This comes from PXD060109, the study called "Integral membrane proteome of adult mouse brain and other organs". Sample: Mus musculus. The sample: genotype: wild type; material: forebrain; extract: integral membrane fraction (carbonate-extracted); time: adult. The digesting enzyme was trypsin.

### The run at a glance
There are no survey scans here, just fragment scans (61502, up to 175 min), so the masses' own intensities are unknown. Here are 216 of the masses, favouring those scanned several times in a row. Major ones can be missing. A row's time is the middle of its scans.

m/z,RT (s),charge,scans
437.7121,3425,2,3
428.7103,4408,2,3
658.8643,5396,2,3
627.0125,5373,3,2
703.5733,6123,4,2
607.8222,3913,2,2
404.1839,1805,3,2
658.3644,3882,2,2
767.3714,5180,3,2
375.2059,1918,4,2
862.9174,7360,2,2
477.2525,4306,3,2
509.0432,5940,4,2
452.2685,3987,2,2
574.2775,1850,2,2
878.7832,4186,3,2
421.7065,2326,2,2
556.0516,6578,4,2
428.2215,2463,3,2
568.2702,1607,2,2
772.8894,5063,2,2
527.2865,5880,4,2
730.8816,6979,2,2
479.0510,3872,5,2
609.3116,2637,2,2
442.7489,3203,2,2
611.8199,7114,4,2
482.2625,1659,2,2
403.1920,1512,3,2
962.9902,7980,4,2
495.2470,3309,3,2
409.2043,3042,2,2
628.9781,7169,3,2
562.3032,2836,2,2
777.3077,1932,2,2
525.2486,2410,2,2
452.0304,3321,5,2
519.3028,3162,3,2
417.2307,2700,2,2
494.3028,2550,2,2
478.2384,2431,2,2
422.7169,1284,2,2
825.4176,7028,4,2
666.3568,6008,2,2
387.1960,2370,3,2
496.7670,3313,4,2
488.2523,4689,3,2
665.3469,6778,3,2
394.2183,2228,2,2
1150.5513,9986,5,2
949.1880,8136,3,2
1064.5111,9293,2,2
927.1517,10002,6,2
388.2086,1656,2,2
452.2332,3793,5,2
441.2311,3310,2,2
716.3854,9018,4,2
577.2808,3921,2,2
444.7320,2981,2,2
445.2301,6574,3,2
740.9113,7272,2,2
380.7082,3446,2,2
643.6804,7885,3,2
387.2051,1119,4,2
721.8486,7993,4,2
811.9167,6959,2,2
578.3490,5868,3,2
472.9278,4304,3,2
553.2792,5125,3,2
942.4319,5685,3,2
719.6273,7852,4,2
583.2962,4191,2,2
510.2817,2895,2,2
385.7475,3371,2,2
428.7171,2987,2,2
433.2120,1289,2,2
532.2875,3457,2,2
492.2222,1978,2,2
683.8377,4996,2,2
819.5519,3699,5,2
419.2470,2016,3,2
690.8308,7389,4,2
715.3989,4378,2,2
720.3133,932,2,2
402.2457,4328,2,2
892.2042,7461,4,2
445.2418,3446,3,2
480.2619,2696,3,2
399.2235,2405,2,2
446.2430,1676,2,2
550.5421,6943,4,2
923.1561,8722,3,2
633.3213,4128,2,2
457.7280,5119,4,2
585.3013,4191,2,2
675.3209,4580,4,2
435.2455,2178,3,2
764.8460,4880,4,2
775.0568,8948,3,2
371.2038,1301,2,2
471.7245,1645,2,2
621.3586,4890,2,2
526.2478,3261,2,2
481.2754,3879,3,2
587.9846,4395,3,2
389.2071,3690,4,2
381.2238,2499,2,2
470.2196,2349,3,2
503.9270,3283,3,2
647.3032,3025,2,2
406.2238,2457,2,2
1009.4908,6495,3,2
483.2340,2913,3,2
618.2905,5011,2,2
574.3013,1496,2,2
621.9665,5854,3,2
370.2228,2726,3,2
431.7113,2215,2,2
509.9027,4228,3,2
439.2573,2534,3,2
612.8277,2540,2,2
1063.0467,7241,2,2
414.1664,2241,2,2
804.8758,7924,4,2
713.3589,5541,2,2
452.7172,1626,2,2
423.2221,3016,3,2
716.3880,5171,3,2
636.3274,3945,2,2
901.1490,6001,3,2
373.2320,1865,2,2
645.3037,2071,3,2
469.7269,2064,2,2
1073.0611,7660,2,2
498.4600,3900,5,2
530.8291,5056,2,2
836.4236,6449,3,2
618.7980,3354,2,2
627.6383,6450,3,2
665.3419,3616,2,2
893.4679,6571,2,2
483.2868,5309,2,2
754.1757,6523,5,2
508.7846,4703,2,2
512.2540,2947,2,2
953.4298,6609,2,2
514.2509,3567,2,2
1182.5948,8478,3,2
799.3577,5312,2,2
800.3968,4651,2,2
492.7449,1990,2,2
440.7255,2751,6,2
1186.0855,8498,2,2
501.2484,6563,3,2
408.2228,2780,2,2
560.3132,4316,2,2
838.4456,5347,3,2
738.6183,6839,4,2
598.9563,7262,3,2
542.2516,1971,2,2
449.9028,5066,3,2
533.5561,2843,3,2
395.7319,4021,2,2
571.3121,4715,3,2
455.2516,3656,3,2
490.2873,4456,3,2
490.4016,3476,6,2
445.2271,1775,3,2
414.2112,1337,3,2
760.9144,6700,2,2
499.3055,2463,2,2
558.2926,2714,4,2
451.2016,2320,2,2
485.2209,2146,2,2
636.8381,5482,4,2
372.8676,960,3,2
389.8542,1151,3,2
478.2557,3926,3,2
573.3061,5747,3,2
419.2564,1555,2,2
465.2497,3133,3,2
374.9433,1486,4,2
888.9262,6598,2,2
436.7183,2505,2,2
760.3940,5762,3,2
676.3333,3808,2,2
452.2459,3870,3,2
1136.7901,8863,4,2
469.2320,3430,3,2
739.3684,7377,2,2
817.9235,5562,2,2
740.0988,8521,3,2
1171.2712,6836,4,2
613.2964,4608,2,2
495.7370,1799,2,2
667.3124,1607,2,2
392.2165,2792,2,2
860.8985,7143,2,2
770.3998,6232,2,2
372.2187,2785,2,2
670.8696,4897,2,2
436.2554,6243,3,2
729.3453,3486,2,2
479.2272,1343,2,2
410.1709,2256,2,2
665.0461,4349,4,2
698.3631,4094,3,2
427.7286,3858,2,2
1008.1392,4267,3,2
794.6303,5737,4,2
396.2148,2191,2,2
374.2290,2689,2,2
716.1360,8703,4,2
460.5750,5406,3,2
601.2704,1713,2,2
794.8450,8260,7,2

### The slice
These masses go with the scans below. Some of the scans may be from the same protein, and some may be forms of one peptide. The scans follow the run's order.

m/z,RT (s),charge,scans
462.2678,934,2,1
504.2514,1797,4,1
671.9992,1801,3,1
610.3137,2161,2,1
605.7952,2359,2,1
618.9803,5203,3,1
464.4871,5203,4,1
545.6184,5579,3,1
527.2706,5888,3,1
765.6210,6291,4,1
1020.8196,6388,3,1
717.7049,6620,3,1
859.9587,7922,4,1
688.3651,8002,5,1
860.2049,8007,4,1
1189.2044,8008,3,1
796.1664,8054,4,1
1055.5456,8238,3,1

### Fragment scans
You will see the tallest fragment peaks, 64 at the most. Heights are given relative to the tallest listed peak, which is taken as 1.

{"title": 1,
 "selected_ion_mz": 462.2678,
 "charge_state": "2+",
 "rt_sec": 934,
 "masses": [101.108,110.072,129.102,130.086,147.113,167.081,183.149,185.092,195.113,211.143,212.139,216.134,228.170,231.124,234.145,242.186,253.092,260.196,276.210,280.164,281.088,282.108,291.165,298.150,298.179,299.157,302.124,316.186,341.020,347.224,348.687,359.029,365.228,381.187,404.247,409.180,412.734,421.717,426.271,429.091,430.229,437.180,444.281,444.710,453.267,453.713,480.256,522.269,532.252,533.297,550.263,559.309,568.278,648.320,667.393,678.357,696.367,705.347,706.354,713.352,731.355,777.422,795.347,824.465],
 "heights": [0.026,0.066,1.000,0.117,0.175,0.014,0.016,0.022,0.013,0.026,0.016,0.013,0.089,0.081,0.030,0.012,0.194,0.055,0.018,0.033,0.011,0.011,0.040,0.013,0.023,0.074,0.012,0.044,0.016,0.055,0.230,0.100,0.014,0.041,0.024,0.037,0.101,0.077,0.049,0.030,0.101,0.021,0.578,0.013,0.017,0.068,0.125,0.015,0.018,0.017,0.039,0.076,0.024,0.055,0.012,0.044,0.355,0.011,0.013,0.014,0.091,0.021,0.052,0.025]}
Proposed peptide: VKHDPSLK
Chance of being right: 0.99
Close rivals: -
Fragment ions:
- 101.108: Imm-K
- 110.072: Imm-H
- 129.102: y1-18
- 130.086: y1-17
- 147.113: y1
- 167.081: PS-18 internal
- 185.092: PS internal
- 211.143: b2-17
- 228.170: b2
- 242.186: y2-18
- 253.092: HD internal
- 260.196: y2
- 348.687: y6^2
- 365.228: b3
- 381.187: KHD internal
- 412.734: y7^2
- 426.271: y4-18
- 437.180: HDPS internal
- 444.281: y4
- 453.267: parent-18^2
- 480.256: b4
- 559.309: y5
- 678.357: y6-18
- 696.367: y6
- 777.422: b7
- 824.465: y7

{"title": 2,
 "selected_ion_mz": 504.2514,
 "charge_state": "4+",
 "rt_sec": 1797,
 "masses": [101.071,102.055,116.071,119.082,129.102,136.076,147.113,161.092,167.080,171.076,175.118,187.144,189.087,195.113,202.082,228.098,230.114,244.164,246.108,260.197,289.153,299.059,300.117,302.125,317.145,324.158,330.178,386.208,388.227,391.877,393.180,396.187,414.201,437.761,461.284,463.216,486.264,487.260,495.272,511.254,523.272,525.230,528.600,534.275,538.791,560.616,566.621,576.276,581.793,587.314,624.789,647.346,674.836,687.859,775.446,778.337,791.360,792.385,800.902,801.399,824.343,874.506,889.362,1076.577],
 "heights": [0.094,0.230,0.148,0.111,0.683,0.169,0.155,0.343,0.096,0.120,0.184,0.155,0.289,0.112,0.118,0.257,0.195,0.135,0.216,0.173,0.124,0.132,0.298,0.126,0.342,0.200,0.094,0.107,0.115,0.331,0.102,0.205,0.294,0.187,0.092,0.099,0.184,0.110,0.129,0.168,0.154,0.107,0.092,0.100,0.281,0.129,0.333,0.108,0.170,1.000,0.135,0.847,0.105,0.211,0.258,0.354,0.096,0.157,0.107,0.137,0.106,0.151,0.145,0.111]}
Proposed peptide: TSGAPPESNPSDVKGEGTRK
Chance of being right: 0.99
Close rivals: -
Fragment ions:
- 102.055: Imm-E
- 129.102: y1-18
- 147.113: y1
- 161.092: a2
- 171.076: b2-18
- 189.087: b2
- 195.113: PP internal
- 202.082: SN internal
- 228.098: b3-18
- 246.108: b3
- 289.153: a4
- 300.117: PSD internal
- 317.145: b4
- 324.158: PPE internal
- 386.208: a5
- 388.227: y7^2
- 391.877: y11^3
- 396.187: b5-18
- 414.201: b5
- 437.761: y8^2
- 461.284: y4
- 486.264: y9-18^2
- 495.272: y9^2
- 511.254: b6
- 525.230: PPESN internal
- 534.275: y15^3
- 538.791: y10^2
- 566.621: y16^3
- 587.314: y11^2
- 647.346: y6
- 687.859: y13^2
- 775.446: y7
- 792.385: y15-17^2
- 800.902: y15^2
- 801.399: y15^2 isotope
- 824.343: b9-17
- 874.506: y8
- 1076.577: y10

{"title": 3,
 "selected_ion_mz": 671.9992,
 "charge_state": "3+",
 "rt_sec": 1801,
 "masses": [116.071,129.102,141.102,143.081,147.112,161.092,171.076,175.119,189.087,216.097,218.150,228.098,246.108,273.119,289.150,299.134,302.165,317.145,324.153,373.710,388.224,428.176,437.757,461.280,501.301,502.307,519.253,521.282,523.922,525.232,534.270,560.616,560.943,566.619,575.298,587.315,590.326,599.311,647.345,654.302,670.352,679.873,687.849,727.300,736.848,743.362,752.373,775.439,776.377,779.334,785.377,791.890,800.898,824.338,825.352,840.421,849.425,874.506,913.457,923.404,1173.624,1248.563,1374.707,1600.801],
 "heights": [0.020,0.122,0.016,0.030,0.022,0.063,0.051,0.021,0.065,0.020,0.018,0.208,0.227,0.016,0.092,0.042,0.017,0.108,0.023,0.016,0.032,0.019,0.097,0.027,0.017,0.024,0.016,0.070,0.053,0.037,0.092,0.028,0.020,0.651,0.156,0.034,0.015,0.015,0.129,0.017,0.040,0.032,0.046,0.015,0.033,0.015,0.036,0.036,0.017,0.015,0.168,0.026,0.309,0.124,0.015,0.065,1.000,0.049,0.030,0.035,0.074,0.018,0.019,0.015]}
Same neutral mass as scan 2, at another charge and at about the same time. The peaks in common include that scan's y6, y7, y7^2, y8, y8^2, y11^2, y13^2 and y15^2.
Proposed peptide: TSGAPPESNPSDVKGEGTRK
Chance of being right: 0.99
Close rivals: -
Fragment ions:
- 129.102: y1-18
- 147.112: y1
- 161.092: a2
- 171.076: b2-18
- 189.087: b2
- 216.097: SGA internal
- 228.098: b3-18
- 246.108: b3
- 289.150: a4
- 299.134: b4-18
- 317.145: b4
- 324.153: PPE internal
- 388.224: y7^2
- 428.176: PESN internal
- 437.757: y8^2
- 461.280: y4
- 525.232: PPESN internal
- 587.315: y11^2
- 590.326: y5
- 647.345: y6
- 687.849: y13^2
- 743.362: y14-18^2
- 752.373: y14^2
- 775.439: y7
- 791.890: y15-18^2
- 800.898: y15^2
- 824.338: b9-17
- 840.421: y16-18^2
- 849.425: y16^2
- 874.506: y8
- 913.457: y18^2
- 1173.624: y11
- 1374.707: y13
- 1600.801: y15

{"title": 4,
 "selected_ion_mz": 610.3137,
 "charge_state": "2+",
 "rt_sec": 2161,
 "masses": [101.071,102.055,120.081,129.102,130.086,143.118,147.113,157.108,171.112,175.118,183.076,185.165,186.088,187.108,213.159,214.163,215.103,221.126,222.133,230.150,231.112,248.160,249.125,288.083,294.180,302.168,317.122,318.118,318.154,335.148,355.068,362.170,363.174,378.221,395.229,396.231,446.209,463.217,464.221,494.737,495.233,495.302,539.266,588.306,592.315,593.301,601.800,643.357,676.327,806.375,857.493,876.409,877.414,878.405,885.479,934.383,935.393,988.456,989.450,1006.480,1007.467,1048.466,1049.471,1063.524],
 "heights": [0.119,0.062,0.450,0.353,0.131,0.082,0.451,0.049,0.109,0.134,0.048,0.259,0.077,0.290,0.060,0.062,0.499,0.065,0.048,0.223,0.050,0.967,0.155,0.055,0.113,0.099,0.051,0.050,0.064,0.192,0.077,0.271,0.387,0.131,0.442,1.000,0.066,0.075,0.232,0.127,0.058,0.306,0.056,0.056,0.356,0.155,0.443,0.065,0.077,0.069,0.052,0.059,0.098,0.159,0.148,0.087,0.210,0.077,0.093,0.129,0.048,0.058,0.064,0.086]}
Proposed peptide: RGTTVQLEC[+57.0215]R
Chance of being right: 0.90
Close rivals: -
Fragment ions:
- 101.071: Imm-Q
- 102.055: Imm-E
- 157.108: y1-18
- 175.118: y1
- 318.118: y2-17
- 335.148: y2
- 495.233: y8-17^2
- 601.800: parent-17^2
- 643.357: b6
- 885.479: b8
- 1006.480: y8
- 1063.524: y9

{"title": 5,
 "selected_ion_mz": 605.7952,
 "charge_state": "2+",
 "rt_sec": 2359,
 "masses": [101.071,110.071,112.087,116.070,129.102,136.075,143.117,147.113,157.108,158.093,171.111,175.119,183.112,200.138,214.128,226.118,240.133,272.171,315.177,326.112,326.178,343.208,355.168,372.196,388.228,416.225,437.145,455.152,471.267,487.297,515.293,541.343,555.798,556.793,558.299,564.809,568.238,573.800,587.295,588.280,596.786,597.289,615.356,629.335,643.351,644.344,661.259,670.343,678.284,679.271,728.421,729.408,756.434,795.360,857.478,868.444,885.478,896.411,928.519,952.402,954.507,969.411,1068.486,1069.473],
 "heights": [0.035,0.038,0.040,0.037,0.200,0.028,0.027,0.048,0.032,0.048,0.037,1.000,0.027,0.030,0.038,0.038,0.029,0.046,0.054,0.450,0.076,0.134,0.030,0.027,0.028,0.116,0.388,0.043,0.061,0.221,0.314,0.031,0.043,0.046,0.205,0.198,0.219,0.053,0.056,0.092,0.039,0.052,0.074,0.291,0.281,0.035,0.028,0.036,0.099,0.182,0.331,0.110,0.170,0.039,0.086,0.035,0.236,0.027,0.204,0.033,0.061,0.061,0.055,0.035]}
Against scan 4, the neutral mass is about 9.04 Da lighter. The peaks in common include scan 4's b6, b8 and y1. Moved by the same mass: scan 4's y2 to 326.112.
Proposed peptide: RGTTVQLEC[+47.9847]R
Chance of being right: 0.90
Close rivals: -
Fragment ions:
- 101.071: Imm-Q
- 112.087: Imm-R-17
- 157.108: y1-18
- 158.093: y1-17
- 175.119: y1
- 214.128: b2
- 315.177: b3
- 326.112: y2
- 388.228: a4
- 416.225: b4
- 437.145: y3-18
- 455.152: y3
- 487.297: a5
- 515.293: b5
- 568.238: y4
- 596.786: parent-18^2
- 597.289: parent-18^2 isotope
- 615.356: a6
- 643.351: b6
- 678.284: y5-18
- 679.271: y5-17
- 756.434: b7
- 795.360: y6
- 857.478: a8
- 868.444: b8-17
- 885.478: b8
- 896.411: y7

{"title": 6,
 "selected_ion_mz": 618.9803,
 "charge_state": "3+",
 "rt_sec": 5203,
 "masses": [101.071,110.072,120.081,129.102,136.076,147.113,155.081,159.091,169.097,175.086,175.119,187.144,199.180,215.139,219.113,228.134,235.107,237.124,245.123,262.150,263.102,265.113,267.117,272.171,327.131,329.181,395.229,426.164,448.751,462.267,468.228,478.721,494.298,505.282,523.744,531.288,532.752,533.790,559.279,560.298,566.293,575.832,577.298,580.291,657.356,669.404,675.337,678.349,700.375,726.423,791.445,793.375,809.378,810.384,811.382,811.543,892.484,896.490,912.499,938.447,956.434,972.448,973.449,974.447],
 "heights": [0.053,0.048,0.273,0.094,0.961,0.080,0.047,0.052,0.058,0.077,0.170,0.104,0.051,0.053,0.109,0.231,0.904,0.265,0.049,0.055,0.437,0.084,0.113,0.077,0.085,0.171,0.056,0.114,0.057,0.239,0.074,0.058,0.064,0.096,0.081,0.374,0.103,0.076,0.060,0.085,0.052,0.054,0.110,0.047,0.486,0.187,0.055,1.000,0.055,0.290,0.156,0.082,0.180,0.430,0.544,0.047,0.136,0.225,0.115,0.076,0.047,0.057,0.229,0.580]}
Proposed peptide: M[+15.9949]KKEDDSLTIFGVAER
Chance of being right: 0.90
Close rivals: -
Fragment ions:
- 120.081: Imm-F
- 175.119: y1
- 228.134: GVA internal
- 523.744: b9-18^2
- 531.288: y5
- 532.752: b9^2
- 580.291: b10-18^2
- 678.349: y6
- 791.445: y7
- 892.484: y8
Apparently also in the isolation window: DFYMTDSISR/2 at m/z 617.77, with y2 262.150, b2 263.102, b3 426.164, y4 462.267, y5 577.298, y7 809.378, y8 972.448

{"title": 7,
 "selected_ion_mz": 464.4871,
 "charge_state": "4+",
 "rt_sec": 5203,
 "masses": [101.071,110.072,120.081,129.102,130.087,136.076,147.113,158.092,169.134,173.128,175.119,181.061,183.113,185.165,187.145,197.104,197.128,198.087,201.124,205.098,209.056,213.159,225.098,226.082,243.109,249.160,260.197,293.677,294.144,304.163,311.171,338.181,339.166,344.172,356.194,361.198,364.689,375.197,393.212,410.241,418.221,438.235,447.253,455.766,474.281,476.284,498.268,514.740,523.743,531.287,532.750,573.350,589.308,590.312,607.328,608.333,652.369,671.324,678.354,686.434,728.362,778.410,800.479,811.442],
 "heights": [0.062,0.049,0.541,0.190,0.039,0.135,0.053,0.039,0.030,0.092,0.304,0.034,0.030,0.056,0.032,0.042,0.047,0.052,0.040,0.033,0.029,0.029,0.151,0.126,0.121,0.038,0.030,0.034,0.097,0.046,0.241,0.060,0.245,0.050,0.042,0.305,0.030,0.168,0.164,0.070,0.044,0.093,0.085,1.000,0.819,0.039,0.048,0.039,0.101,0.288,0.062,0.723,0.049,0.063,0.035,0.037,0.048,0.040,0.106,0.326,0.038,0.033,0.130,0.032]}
The same neutral mass as scan 6, at another charge and at about the same time. The peaks in common include that scan's b9^2, y1, y5 and y6.
Proposed peptide: M[+15.9949]KKEDDSLTIFGVAER
Chance of being right: 0.90
Close rivals: -
Fragment ions:
- 120.081: Imm-F
- 158.092: y1-17
- 175.119: y1
- 304.163: y2
- 375.197: y3
- 438.235: y8-17^2
- 523.743: b9-18^2
- 531.287: y5
- 532.750: b9^2
- 678.354: y6
Apparently also in the isolation window: QNIVLWR/2 at m/z 464.77, with b2 243.109, b3 356.194, y2 361.198, y3 474.281, y4 573.350, y5 686.434, y6 800.479

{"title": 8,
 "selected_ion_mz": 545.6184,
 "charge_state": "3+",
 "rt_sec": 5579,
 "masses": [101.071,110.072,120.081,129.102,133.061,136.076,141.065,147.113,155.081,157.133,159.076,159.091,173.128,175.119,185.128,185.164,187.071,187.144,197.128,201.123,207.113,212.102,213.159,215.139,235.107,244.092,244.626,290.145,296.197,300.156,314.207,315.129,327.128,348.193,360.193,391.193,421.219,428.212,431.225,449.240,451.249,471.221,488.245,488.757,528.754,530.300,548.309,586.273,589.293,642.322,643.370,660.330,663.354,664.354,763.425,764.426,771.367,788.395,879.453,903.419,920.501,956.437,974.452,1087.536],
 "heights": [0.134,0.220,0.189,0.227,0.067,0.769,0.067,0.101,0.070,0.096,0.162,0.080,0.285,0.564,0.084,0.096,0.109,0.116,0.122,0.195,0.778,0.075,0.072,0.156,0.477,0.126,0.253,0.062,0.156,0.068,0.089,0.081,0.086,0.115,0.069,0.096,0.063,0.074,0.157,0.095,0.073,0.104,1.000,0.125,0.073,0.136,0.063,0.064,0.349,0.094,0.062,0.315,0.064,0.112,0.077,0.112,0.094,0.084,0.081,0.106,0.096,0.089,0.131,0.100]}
Proposed peptide: AYLTVLADQATPTN[+0.9840]R
Chance of being right: 0.99
Close rivals: -
Fragment ions:
- 101.071: Imm-Q
- 136.076: Imm-Y
- 157.133: LA-28 internal
- 159.076: AD-28 internal
- 173.128: TV-28 internal
- 175.119: y1
- 185.128: LA internal
- 185.164: VL-28 internal
- 187.071: AD internal
- 187.144: LT-28 internal
- 197.128: LT-18 internal
- 201.123: TV internal
- 207.113: a2
- 213.159: VL internal
- 215.139: LT internal
- 235.107: b2
- 244.092: DQ internal
- 244.626: y4^2
- 290.145: y2
- 296.197: LTV-18 internal
- 300.156: LAD internal
- 314.207: LTV internal
- 315.129: ADQ internal
- 348.193: b3
- 391.193: y3
- 428.212: LADQ internal
- 431.225: b4-18
- 449.240: b4
- 471.221: y4-17
- 488.245: y4
- 530.300: b5-18
- 548.309: b5
- 589.293: y5
- 642.322: y6-18
- 660.330: y6
- 771.367: y7-17
- 788.395: y7
- 903.419: y8
- 956.437: y9-18
- 974.452: y9
- 1087.536: y10

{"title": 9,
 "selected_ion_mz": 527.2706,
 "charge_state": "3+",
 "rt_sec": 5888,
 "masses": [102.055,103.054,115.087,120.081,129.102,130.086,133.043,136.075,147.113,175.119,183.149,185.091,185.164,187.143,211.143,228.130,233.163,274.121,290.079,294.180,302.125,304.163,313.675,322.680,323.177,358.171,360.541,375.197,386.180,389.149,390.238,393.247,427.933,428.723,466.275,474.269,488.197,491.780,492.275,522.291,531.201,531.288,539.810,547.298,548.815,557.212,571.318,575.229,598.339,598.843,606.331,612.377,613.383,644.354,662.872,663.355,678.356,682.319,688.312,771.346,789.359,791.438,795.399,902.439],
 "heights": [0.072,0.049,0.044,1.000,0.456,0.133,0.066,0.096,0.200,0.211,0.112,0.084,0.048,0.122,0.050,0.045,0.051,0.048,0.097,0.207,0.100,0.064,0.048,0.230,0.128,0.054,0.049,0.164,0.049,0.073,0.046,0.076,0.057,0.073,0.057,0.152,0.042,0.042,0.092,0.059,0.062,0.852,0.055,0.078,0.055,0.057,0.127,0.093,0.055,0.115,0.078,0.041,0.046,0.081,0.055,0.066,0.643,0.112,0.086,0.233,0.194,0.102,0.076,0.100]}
Relative to scan 6, this peptide measures about 275.13 Da lighter. Shared peaks include scan 6's y1, y5, y6 and y7.
Proposed peptide: KEDDSLTIFGVAER
Chance of being right: 0.99
Close rivals: -
Fragment ions:
- 102.055: Imm-E
- 120.081: Imm-F
- 175.119: y1
- 304.163: y2
- 358.171: y3-17
- 375.197: y3
- 386.180: b7-18^2
- 474.269: y4
- 488.197: b4
- 531.288: y5
- 557.212: b5-18
- 575.229: b5
- 678.356: y6
- 688.312: b6
- 771.346: b7-18
- 789.359: b7
- 791.438: y7
- 902.439: b8

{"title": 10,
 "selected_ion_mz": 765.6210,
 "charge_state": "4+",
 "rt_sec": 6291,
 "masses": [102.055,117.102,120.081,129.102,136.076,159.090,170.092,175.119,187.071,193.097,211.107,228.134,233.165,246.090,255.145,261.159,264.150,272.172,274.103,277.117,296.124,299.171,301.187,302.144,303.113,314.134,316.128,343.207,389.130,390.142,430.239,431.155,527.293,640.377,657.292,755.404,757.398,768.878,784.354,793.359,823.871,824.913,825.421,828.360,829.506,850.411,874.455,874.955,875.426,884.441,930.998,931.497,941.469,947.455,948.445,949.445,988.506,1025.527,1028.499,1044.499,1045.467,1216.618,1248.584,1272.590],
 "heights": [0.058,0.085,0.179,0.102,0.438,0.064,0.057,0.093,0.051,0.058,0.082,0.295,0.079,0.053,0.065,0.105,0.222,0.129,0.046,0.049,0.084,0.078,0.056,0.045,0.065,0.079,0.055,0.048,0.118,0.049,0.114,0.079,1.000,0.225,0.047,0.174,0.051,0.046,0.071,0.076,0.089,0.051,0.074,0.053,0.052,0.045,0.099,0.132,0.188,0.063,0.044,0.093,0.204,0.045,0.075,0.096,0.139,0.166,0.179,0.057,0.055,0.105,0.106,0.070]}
Proposed peptide: VQAENDFGKGPEPDTIIGYSGEDLPSAPR
Chance of being right: 0.99
Close rivals: -
Fragment ions:
- 102.055: Imm-E
- 120.081: Imm-F
- 136.076: Imm-Y
- 175.119: y1
- 187.071: GE internal
- 211.107: b2-17
- 228.134: b2
- 255.145: y2-17
- 264.150: y5^2
- 272.172: y2
- 274.103: SGE internal
- 296.124: PDT-18 internal
- 299.171: b3
- 314.134: PDT internal
- 343.207: y3
- 389.130: SGED internal
- 430.239: y4
- 527.293: y5
- 640.377: y6
- 755.404: y7
- 784.354: b15-18^2
- 793.359: b15^2
- 884.441: y8
- 941.469: y9
- 1028.499: y10
- 1248.584: y12
- 1272.590: b12

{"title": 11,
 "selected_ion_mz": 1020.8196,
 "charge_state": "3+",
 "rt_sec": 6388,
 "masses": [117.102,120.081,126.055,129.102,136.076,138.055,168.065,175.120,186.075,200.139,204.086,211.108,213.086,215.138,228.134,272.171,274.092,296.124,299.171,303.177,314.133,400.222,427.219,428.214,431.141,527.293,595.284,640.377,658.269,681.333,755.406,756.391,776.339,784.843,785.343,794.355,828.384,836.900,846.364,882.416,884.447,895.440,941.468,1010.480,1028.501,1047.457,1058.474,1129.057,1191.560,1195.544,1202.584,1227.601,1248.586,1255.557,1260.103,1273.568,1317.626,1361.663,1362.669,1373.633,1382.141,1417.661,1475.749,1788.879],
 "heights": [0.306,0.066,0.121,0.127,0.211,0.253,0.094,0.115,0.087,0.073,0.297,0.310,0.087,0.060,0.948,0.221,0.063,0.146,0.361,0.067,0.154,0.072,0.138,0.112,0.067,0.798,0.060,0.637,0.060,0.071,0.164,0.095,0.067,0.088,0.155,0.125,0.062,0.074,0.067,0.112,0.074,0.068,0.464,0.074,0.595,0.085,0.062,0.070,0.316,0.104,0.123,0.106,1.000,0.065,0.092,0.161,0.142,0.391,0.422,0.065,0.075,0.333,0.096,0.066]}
Proposed peptide: unknown

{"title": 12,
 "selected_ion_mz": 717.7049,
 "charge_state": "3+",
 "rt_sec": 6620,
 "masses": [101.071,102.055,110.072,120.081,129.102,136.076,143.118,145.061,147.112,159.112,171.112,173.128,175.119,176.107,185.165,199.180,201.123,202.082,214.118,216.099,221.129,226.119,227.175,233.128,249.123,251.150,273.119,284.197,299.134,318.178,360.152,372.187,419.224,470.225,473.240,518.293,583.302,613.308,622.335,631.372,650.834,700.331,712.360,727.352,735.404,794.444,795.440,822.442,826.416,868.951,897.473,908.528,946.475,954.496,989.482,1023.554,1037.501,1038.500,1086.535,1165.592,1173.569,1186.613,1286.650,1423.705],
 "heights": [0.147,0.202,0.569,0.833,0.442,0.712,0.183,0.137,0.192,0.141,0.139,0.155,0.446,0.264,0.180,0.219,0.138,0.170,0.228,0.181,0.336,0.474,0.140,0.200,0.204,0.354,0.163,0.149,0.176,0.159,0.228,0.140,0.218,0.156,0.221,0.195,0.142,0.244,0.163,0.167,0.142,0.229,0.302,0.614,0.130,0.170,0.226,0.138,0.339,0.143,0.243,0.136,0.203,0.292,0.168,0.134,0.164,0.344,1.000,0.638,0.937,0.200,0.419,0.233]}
Proposed peptide: GSVNSAVLHLSPYVNYQFR
Chance of being right: 0.99
Close rivals: -
Fragment ions:
- 101.071: Imm-Q
- 110.072: Imm-H
- 120.081: Imm-F
- 136.076: Imm-Y
- 143.118: AV-28 internal
- 145.061: b2
- 171.112: AV internal
- 173.128: LS-28 internal
- 175.119: y1
- 201.123: LS internal
- 202.082: NS internal
- 214.118: VN internal
- 226.119: b3-18
- 251.150: LH internal
- 273.119: NSA internal
- 284.197: AVL internal
- 372.187: VNSA internal
- 613.308: y4
- 712.360: y11^2
- 727.352: y5
- 826.416: y6
- 897.473: y15^2
- 954.496: y16^2
- 989.482: y7
- 1086.535: y8
- 1173.569: y9
- 1286.650: y10
- 1423.705: y11

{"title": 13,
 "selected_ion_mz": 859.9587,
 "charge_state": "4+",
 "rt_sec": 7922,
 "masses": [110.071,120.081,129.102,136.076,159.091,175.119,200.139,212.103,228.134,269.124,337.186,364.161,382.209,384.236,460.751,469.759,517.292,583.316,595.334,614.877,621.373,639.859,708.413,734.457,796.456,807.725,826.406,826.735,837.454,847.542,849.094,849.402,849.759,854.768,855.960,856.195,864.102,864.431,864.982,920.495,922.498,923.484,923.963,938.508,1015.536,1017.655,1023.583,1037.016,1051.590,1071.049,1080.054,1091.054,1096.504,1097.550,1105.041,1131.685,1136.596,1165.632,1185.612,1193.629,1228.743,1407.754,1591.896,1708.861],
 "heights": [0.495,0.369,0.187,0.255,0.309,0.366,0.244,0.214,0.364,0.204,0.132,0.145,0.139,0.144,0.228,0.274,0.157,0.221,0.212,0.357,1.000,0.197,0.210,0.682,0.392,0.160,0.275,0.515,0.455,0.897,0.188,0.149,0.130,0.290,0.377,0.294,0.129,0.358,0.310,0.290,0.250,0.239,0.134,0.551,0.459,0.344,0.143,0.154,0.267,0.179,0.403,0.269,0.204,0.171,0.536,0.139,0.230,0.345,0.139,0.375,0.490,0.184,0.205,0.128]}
Proposed peptide: VRQPNLETINLEWDHPEHPNGILIGYILR
Chance of being right: 0.99
Close rivals: -
Fragment ions:
- 110.071: Imm-H
- 120.081: b2-17^2
- 136.076: Imm-Y
- 159.091: Imm-W
- 175.119: y1
- 200.139: NL-28 internal
- 212.103: PN internal
- 228.134: NL internal
- 269.124: PNG internal
- 364.161: HPE internal
- 382.209: PNGI internal
- 384.236: b3
- 460.751: b8-18^2
- 469.759: b8^2
- 517.292: b9-18^2
- 583.316: b10^2
- 595.334: b5
- 614.877: y11^2
- 621.373: y5
- 639.859: b11^2
- 708.413: b6
- 734.457: y6
- 796.456: y14^2
- 826.406: b21^3
- 826.735: b21^3 isotope
- 837.454: b7
- 847.542: y7
- 855.960: y15-18^2
- 864.102: b22^3
- 864.431: b22^3 isotope
- 864.982: y15^2
- 920.495: b8-18
- 922.498: y16^2
- 923.484: b15^2
- 938.508: b8
- 1015.536: y17^2
- 1017.655: y9
- 1051.590: b9
- 1071.049: y18-18^2
- 1080.054: y18^2
- 1105.041: b18^2
- 1131.685: y10
- 1136.596: y19^2
- 1165.632: b10
- 1193.629: y20^2
- 1228.743: y11
- 1407.754: b12
- 1591.896: y14
- 1708.861: b14

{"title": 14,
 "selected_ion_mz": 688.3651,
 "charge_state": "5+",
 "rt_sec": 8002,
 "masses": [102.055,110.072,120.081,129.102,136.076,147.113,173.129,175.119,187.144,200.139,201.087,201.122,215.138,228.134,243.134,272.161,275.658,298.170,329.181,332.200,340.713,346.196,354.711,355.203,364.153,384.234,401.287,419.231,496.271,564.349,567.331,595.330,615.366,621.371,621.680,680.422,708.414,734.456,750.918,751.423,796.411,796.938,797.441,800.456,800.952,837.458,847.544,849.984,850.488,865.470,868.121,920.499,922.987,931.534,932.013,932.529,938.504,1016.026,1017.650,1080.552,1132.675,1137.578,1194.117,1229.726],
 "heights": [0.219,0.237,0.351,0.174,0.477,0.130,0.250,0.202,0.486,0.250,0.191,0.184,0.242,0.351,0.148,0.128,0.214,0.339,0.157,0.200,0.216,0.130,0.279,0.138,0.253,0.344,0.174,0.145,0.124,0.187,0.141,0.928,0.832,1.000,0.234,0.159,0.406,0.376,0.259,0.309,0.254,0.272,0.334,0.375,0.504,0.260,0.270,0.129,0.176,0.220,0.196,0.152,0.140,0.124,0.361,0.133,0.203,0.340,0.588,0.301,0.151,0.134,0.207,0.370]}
Compared with scan 13, the neutral mass is about 0.98 Da heavier. Shared peaks include scan 13's b6, b7, b8, y1, y5, y6, y7 and y9. Shifted by that mass, divided by the ion's charge: that scan's y10 to 1132.675, y11 to 1229.726, y11^2 to 615.366, y14^2 to 796.938, y15^2 to 865.470.
Proposed peptide: VRQPNLETINLEWDHPEHPN[+0.9840]GILIGYILR
Chance of being right: 0.98
Close rivals: -
Fragment ions:
- 102.055: Imm-E
- 110.072: Imm-H
- 120.081: b2-17^2
- 136.076: Imm-Y
- 175.119: y1
- 187.144: TI-28 internal
- 200.139: NL-28 internal
- 215.138: TI internal
- 228.134: NL internal
- 243.134: LE internal
- 298.170: b5^2
- 329.181: TIN internal
- 346.196: b6-17^2
- 354.711: b6^2
- 384.234: b3
- 401.287: y3
- 419.231: b7^2
- 564.349: y4
- 595.330: b5
- 615.366: y11^2
- 621.371: y5
- 680.422: a6
- 708.414: b6
- 734.456: y6
- 796.411: y20^3
- 796.938: y14^2
- 797.441: y14^2 isotope
- 837.458: b7
- 847.544: y7
- 865.470: y15^2
- 920.499: b8-18
- 922.987: y16^2
- 938.504: b8
- 1016.026: y17^2
- 1017.650: y9
- 1080.552: y18^2
- 1132.675: y10
- 1194.117: y20^2
- 1229.726: y11

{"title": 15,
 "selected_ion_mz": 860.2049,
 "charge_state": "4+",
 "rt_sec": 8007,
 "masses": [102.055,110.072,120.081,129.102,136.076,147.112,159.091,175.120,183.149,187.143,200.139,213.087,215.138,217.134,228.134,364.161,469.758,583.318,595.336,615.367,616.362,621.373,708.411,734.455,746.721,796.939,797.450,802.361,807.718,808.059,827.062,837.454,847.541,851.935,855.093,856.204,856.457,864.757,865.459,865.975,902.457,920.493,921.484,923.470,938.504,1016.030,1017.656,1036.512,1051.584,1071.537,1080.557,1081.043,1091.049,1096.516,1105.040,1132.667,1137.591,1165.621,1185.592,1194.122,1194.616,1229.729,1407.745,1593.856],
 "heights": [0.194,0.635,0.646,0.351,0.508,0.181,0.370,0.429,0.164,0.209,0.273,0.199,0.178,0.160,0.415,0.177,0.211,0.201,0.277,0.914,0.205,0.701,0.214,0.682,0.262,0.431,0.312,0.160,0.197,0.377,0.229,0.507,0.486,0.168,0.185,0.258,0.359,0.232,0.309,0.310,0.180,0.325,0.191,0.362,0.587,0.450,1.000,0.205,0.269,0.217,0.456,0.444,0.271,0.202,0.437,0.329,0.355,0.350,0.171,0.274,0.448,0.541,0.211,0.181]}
The same neutral mass as scan 14, in a different charge state and at about the same time. Shared peaks include that scan's y10, y11, y11^2, y14^2, y15^2, y17^2, y18^2 and y20^2.
Proposed peptide: VRQPNLETINLEWDHPEHPN[+0.9840]GILIGYILR
Chance of being right: 0.98
Close rivals: -
Fragment ions:
- 102.055: Imm-E
- 110.072: Imm-H
- 120.081: b2-17^2
- 136.076: Imm-Y
- 159.091: Imm-W
- 175.120: y1
- 187.143: TI-28 internal
- 200.139: NL-28 internal
- 213.087: PN[+0.9840] internal
- 215.138: TI internal
- 228.134: NL internal
- 364.161: HPE internal
- 469.758: b8^2
- 583.318: b10^2
- 595.336: b5
- 615.367: y11^2
- 621.373: y5
- 708.411: b6
- 734.455: y6
- 796.939: y14^2
- 807.718: b20^3
- 808.059: b20^3 isotope
- 837.454: b7
- 847.541: y7
- 856.457: y15-18^2
- 865.459: y15^2
- 920.493: b8-18
- 921.484: b8-17
- 923.470: b15^2
- 938.504: b8
- 1016.030: y17^2
- 1017.656: y9
- 1036.512: b17^2
- 1051.584: b9
- 1071.537: y18-18^2
- 1080.557: y18^2
- 1096.516: b18-17^2
- 1105.040: b18^2
- 1132.667: y10
- 1165.621: b10
- 1185.592: y20-17^2
- 1194.122: y20^2
- 1194.616: y20^2 isotope
- 1229.729: y11
- 1407.745: b12
- 1593.856: b13

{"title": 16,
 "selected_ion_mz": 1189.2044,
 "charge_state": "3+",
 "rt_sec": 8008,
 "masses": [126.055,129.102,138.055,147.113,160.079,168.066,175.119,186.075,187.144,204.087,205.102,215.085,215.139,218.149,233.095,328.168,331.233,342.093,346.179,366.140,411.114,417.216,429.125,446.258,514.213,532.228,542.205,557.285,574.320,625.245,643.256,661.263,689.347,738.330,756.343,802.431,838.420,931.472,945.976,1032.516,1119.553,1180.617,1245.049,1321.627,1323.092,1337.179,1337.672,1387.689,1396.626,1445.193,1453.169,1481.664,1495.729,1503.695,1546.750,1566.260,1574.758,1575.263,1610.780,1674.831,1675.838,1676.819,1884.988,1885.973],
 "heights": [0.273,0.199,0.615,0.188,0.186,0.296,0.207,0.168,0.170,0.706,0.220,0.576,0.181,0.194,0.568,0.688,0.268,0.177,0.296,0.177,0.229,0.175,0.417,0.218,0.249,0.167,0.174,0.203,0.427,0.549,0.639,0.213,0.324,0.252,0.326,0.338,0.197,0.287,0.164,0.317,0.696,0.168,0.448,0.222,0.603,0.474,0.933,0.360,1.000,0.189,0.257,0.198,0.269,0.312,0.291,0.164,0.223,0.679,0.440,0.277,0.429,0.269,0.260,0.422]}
Proposed peptide: EDDSLTIFGVAERDQGSYTC[+57.0215]MASTELDQDLAK
Chance of being right: 0.99
Close rivals: -
Fragment ions:
- 129.102: y1-18
- 147.113: y1
- 218.149: y2
- 331.233: y3
- 342.093: b3-18
- 429.125: b4-18
- 446.258: y4
- 542.205: b5-18
- 574.320: y5
- 643.256: b6-18
- 661.263: b6
- 689.347: y6
- 756.343: b7-18
- 802.431: y7
- 931.472: y8
- 1032.516: y9
- 1119.553: y10
- 1245.049: y22^2
- 1321.627: y12
- 1323.092: y24^2
- 1396.626: y25^2
- 1453.169: y26^2
- 1481.664: y13
- 1503.695: y27^2

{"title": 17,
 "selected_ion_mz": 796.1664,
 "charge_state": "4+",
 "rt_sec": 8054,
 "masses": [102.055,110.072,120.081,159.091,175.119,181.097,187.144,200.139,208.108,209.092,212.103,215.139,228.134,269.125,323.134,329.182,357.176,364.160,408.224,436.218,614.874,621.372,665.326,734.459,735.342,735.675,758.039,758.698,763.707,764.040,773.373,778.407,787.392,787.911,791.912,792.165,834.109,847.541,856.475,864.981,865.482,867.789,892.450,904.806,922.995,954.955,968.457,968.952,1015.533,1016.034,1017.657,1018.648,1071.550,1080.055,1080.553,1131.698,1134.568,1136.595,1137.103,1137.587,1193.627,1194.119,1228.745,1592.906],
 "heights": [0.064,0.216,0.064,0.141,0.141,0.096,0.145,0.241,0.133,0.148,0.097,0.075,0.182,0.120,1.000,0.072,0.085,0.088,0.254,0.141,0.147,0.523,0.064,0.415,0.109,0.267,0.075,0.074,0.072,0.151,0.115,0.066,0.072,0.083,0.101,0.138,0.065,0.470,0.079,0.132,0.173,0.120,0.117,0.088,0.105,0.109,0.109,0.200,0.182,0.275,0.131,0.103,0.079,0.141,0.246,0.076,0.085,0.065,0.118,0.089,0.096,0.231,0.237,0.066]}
Compared with scan 13, this peptide measures about 255.17 Da lighter. Recurring here: scan 13's y10, y11, y11^2, y15^2, y17^2, y18^2, y19^2 and y20^2.
Proposed peptide: QPNLETINLEWDHPEHPNGILIGYILR
Chance of being right: 0.90
Close rivals: -
Fragment ions:
- 102.055: Imm-E
- 110.072: Imm-H
- 159.091: Imm-W
- 175.119: y1
- 187.144: TI-28 internal
- 200.139: NL-28 internal
- 208.108: b2-18
- 209.092: b2-17
- 212.103: PN internal
- 215.139: TI internal
- 228.134: NL internal
- 269.125: PNG internal
- 323.134: b3-17
- 329.182: TIN internal
- 357.176: NLE internal
- 364.160: HPE internal
- 436.218: b4-17
- 614.874: y11^2
- 621.372: y5
- 665.326: b6-18
- 734.459: y6
- 778.407: b7-18
- 791.912: parent-17^4
- 792.165: parent-17^4 isotope
- 847.541: y7
- 856.475: y15-17^2
- 864.981: y15^2
- 865.482: y15^2 isotope
- 892.450: b8-18
- 968.457: b16-18^2
- 968.952: b16-17^2
- 1015.533: y17^2
- 1016.034: y17^2 isotope
- 1071.550: y18-17^2
- 1080.055: y18^2
- 1080.553: y18^2 isotope
- 1131.698: y10
- 1136.595: y19^2
- 1137.103: y19^2 isotope
- 1193.627: y20^2
- 1194.119: y20^2 isotope
- 1228.745: y11

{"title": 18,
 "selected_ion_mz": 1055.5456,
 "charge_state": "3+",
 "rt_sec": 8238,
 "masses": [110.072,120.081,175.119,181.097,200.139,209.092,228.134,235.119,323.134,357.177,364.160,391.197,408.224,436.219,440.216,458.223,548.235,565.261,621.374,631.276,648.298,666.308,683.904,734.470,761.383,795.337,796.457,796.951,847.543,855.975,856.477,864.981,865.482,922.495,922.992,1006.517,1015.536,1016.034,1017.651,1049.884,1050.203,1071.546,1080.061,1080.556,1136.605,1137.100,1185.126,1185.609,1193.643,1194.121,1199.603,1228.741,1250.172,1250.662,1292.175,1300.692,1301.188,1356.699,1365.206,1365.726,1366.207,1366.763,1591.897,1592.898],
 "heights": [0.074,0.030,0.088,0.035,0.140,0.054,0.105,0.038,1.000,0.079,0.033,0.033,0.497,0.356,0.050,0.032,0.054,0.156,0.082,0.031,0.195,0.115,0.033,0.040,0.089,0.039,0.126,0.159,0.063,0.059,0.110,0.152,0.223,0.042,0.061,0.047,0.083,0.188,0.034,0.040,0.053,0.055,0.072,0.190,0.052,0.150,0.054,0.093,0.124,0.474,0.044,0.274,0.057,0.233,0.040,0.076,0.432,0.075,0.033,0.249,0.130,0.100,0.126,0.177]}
Relative to scan 17, this peptide measures about 17.02 Da lighter. Shared peaks include scan 17's y1, y5, y7, y11, y15^2, y17^2, y18^2 and y19^2.
Proposed peptide: [-17.0265]-QPNLETINLEWDHPEHPNGILIGYILR
Chance of being right: 0.99
Close rivals: -
Fragment ions:
- 110.072: Imm-H
- 175.119: y1
- 181.097: a2
- 200.139: NL-28 internal
- 209.092: b2
- 228.134: NL internal
- 235.119: HP internal
- 323.134: b3
- 357.177: NLE internal
- 364.160: HPE internal
- 408.224: a4
- 436.219: b4
- 458.223: NLET internal
- 548.235: b5-17
- 565.261: b5
- 621.374: y5
- 648.298: b6-18
- 666.308: b6
- 761.383: b7-18
- 796.457: y14^2
- 847.543: y7
- 855.975: y15-18^2
- 856.477: y15-17^2
- 864.981: y15^2
- 865.482: y15^2 isotope
- 922.495: y16^2
- 922.992: y16^2 isotope
- 1006.517: b9
- 1015.536: y17^2
- 1016.034: y17^2 isotope
- 1017.651: y9
- 1049.884: parent-17^3
- 1071.546: y18-17^2
- 1080.061: y18^2
- 1136.605: y19^2
- 1185.126: y20-17^2
- 1228.741: y11
- 1250.172: y21^2
- 1292.175: y22-17^2
- 1300.692: y22^2
- 1356.699: y23-17^2
- 1365.206: y23^2
- 1591.897: y14
- 1592.898: y14 isotope

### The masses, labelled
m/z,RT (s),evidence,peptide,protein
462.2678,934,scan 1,VKHDPSLK,Nfasc
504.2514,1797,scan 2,TSGAPPESNPSDVKGEGTRK,Nfasc
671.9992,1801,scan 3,TSGAPPESNPSDVKGEGTRK,Nfasc
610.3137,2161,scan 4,RGTTVQLEC[+57.0215]R,Nfasc
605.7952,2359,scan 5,RGTTVQLEC[+47.9847]R,Nfasc
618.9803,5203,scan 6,M[+15.9949]KKEDDSLTIFGVAER,Nfasc
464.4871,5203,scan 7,M[+15.9949]KKEDDSLTIFGVAER,Nfasc
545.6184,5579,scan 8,AYLTVLADQATPTN[+0.9840]R,Nfasc
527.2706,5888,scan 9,KEDDSLTIFGVAER,Nfasc
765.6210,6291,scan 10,VQAENDFGKGPEPDTIIGYSGEDLPSAPR,Nfasc
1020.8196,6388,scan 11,unknown,-
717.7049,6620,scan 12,GSVNSAVLHLSPYVNYQFR,Nfasc
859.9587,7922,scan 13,VRQPNLETINLEWDHPEHPNGILIGYILR,Nfasc
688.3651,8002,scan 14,VRQPNLETINLEWDHPEHPN[+0.9840]GILIGYILR,Nfasc
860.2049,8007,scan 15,VRQPNLETINLEWDHPEHPN[+0.9840]GILIGYILR,Nfasc
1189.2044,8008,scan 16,EDDSLTIFGVAERDQGSYTC[+57.0215]MASTELDQDLAK,Nfasc
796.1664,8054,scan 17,QPNLETINLEWDHPEHPNGILIGYILR,Nfasc
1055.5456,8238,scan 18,[-17.0265]-QPNLETINLEWDHPEHPNGILIGYILR,Nfasc

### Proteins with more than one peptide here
- Scans 1, 2, 3, 4, 5, 6, 7, 8, 9, 10, 12, 13, 14, 15, 16, 17 and 18: 11 peptides of Neurofascin (Nfasc, Q810U3). These scans cover residues 535-552, 570-619, 683-701, 722-741, 801-829 and 833-861 of its 1240 residues.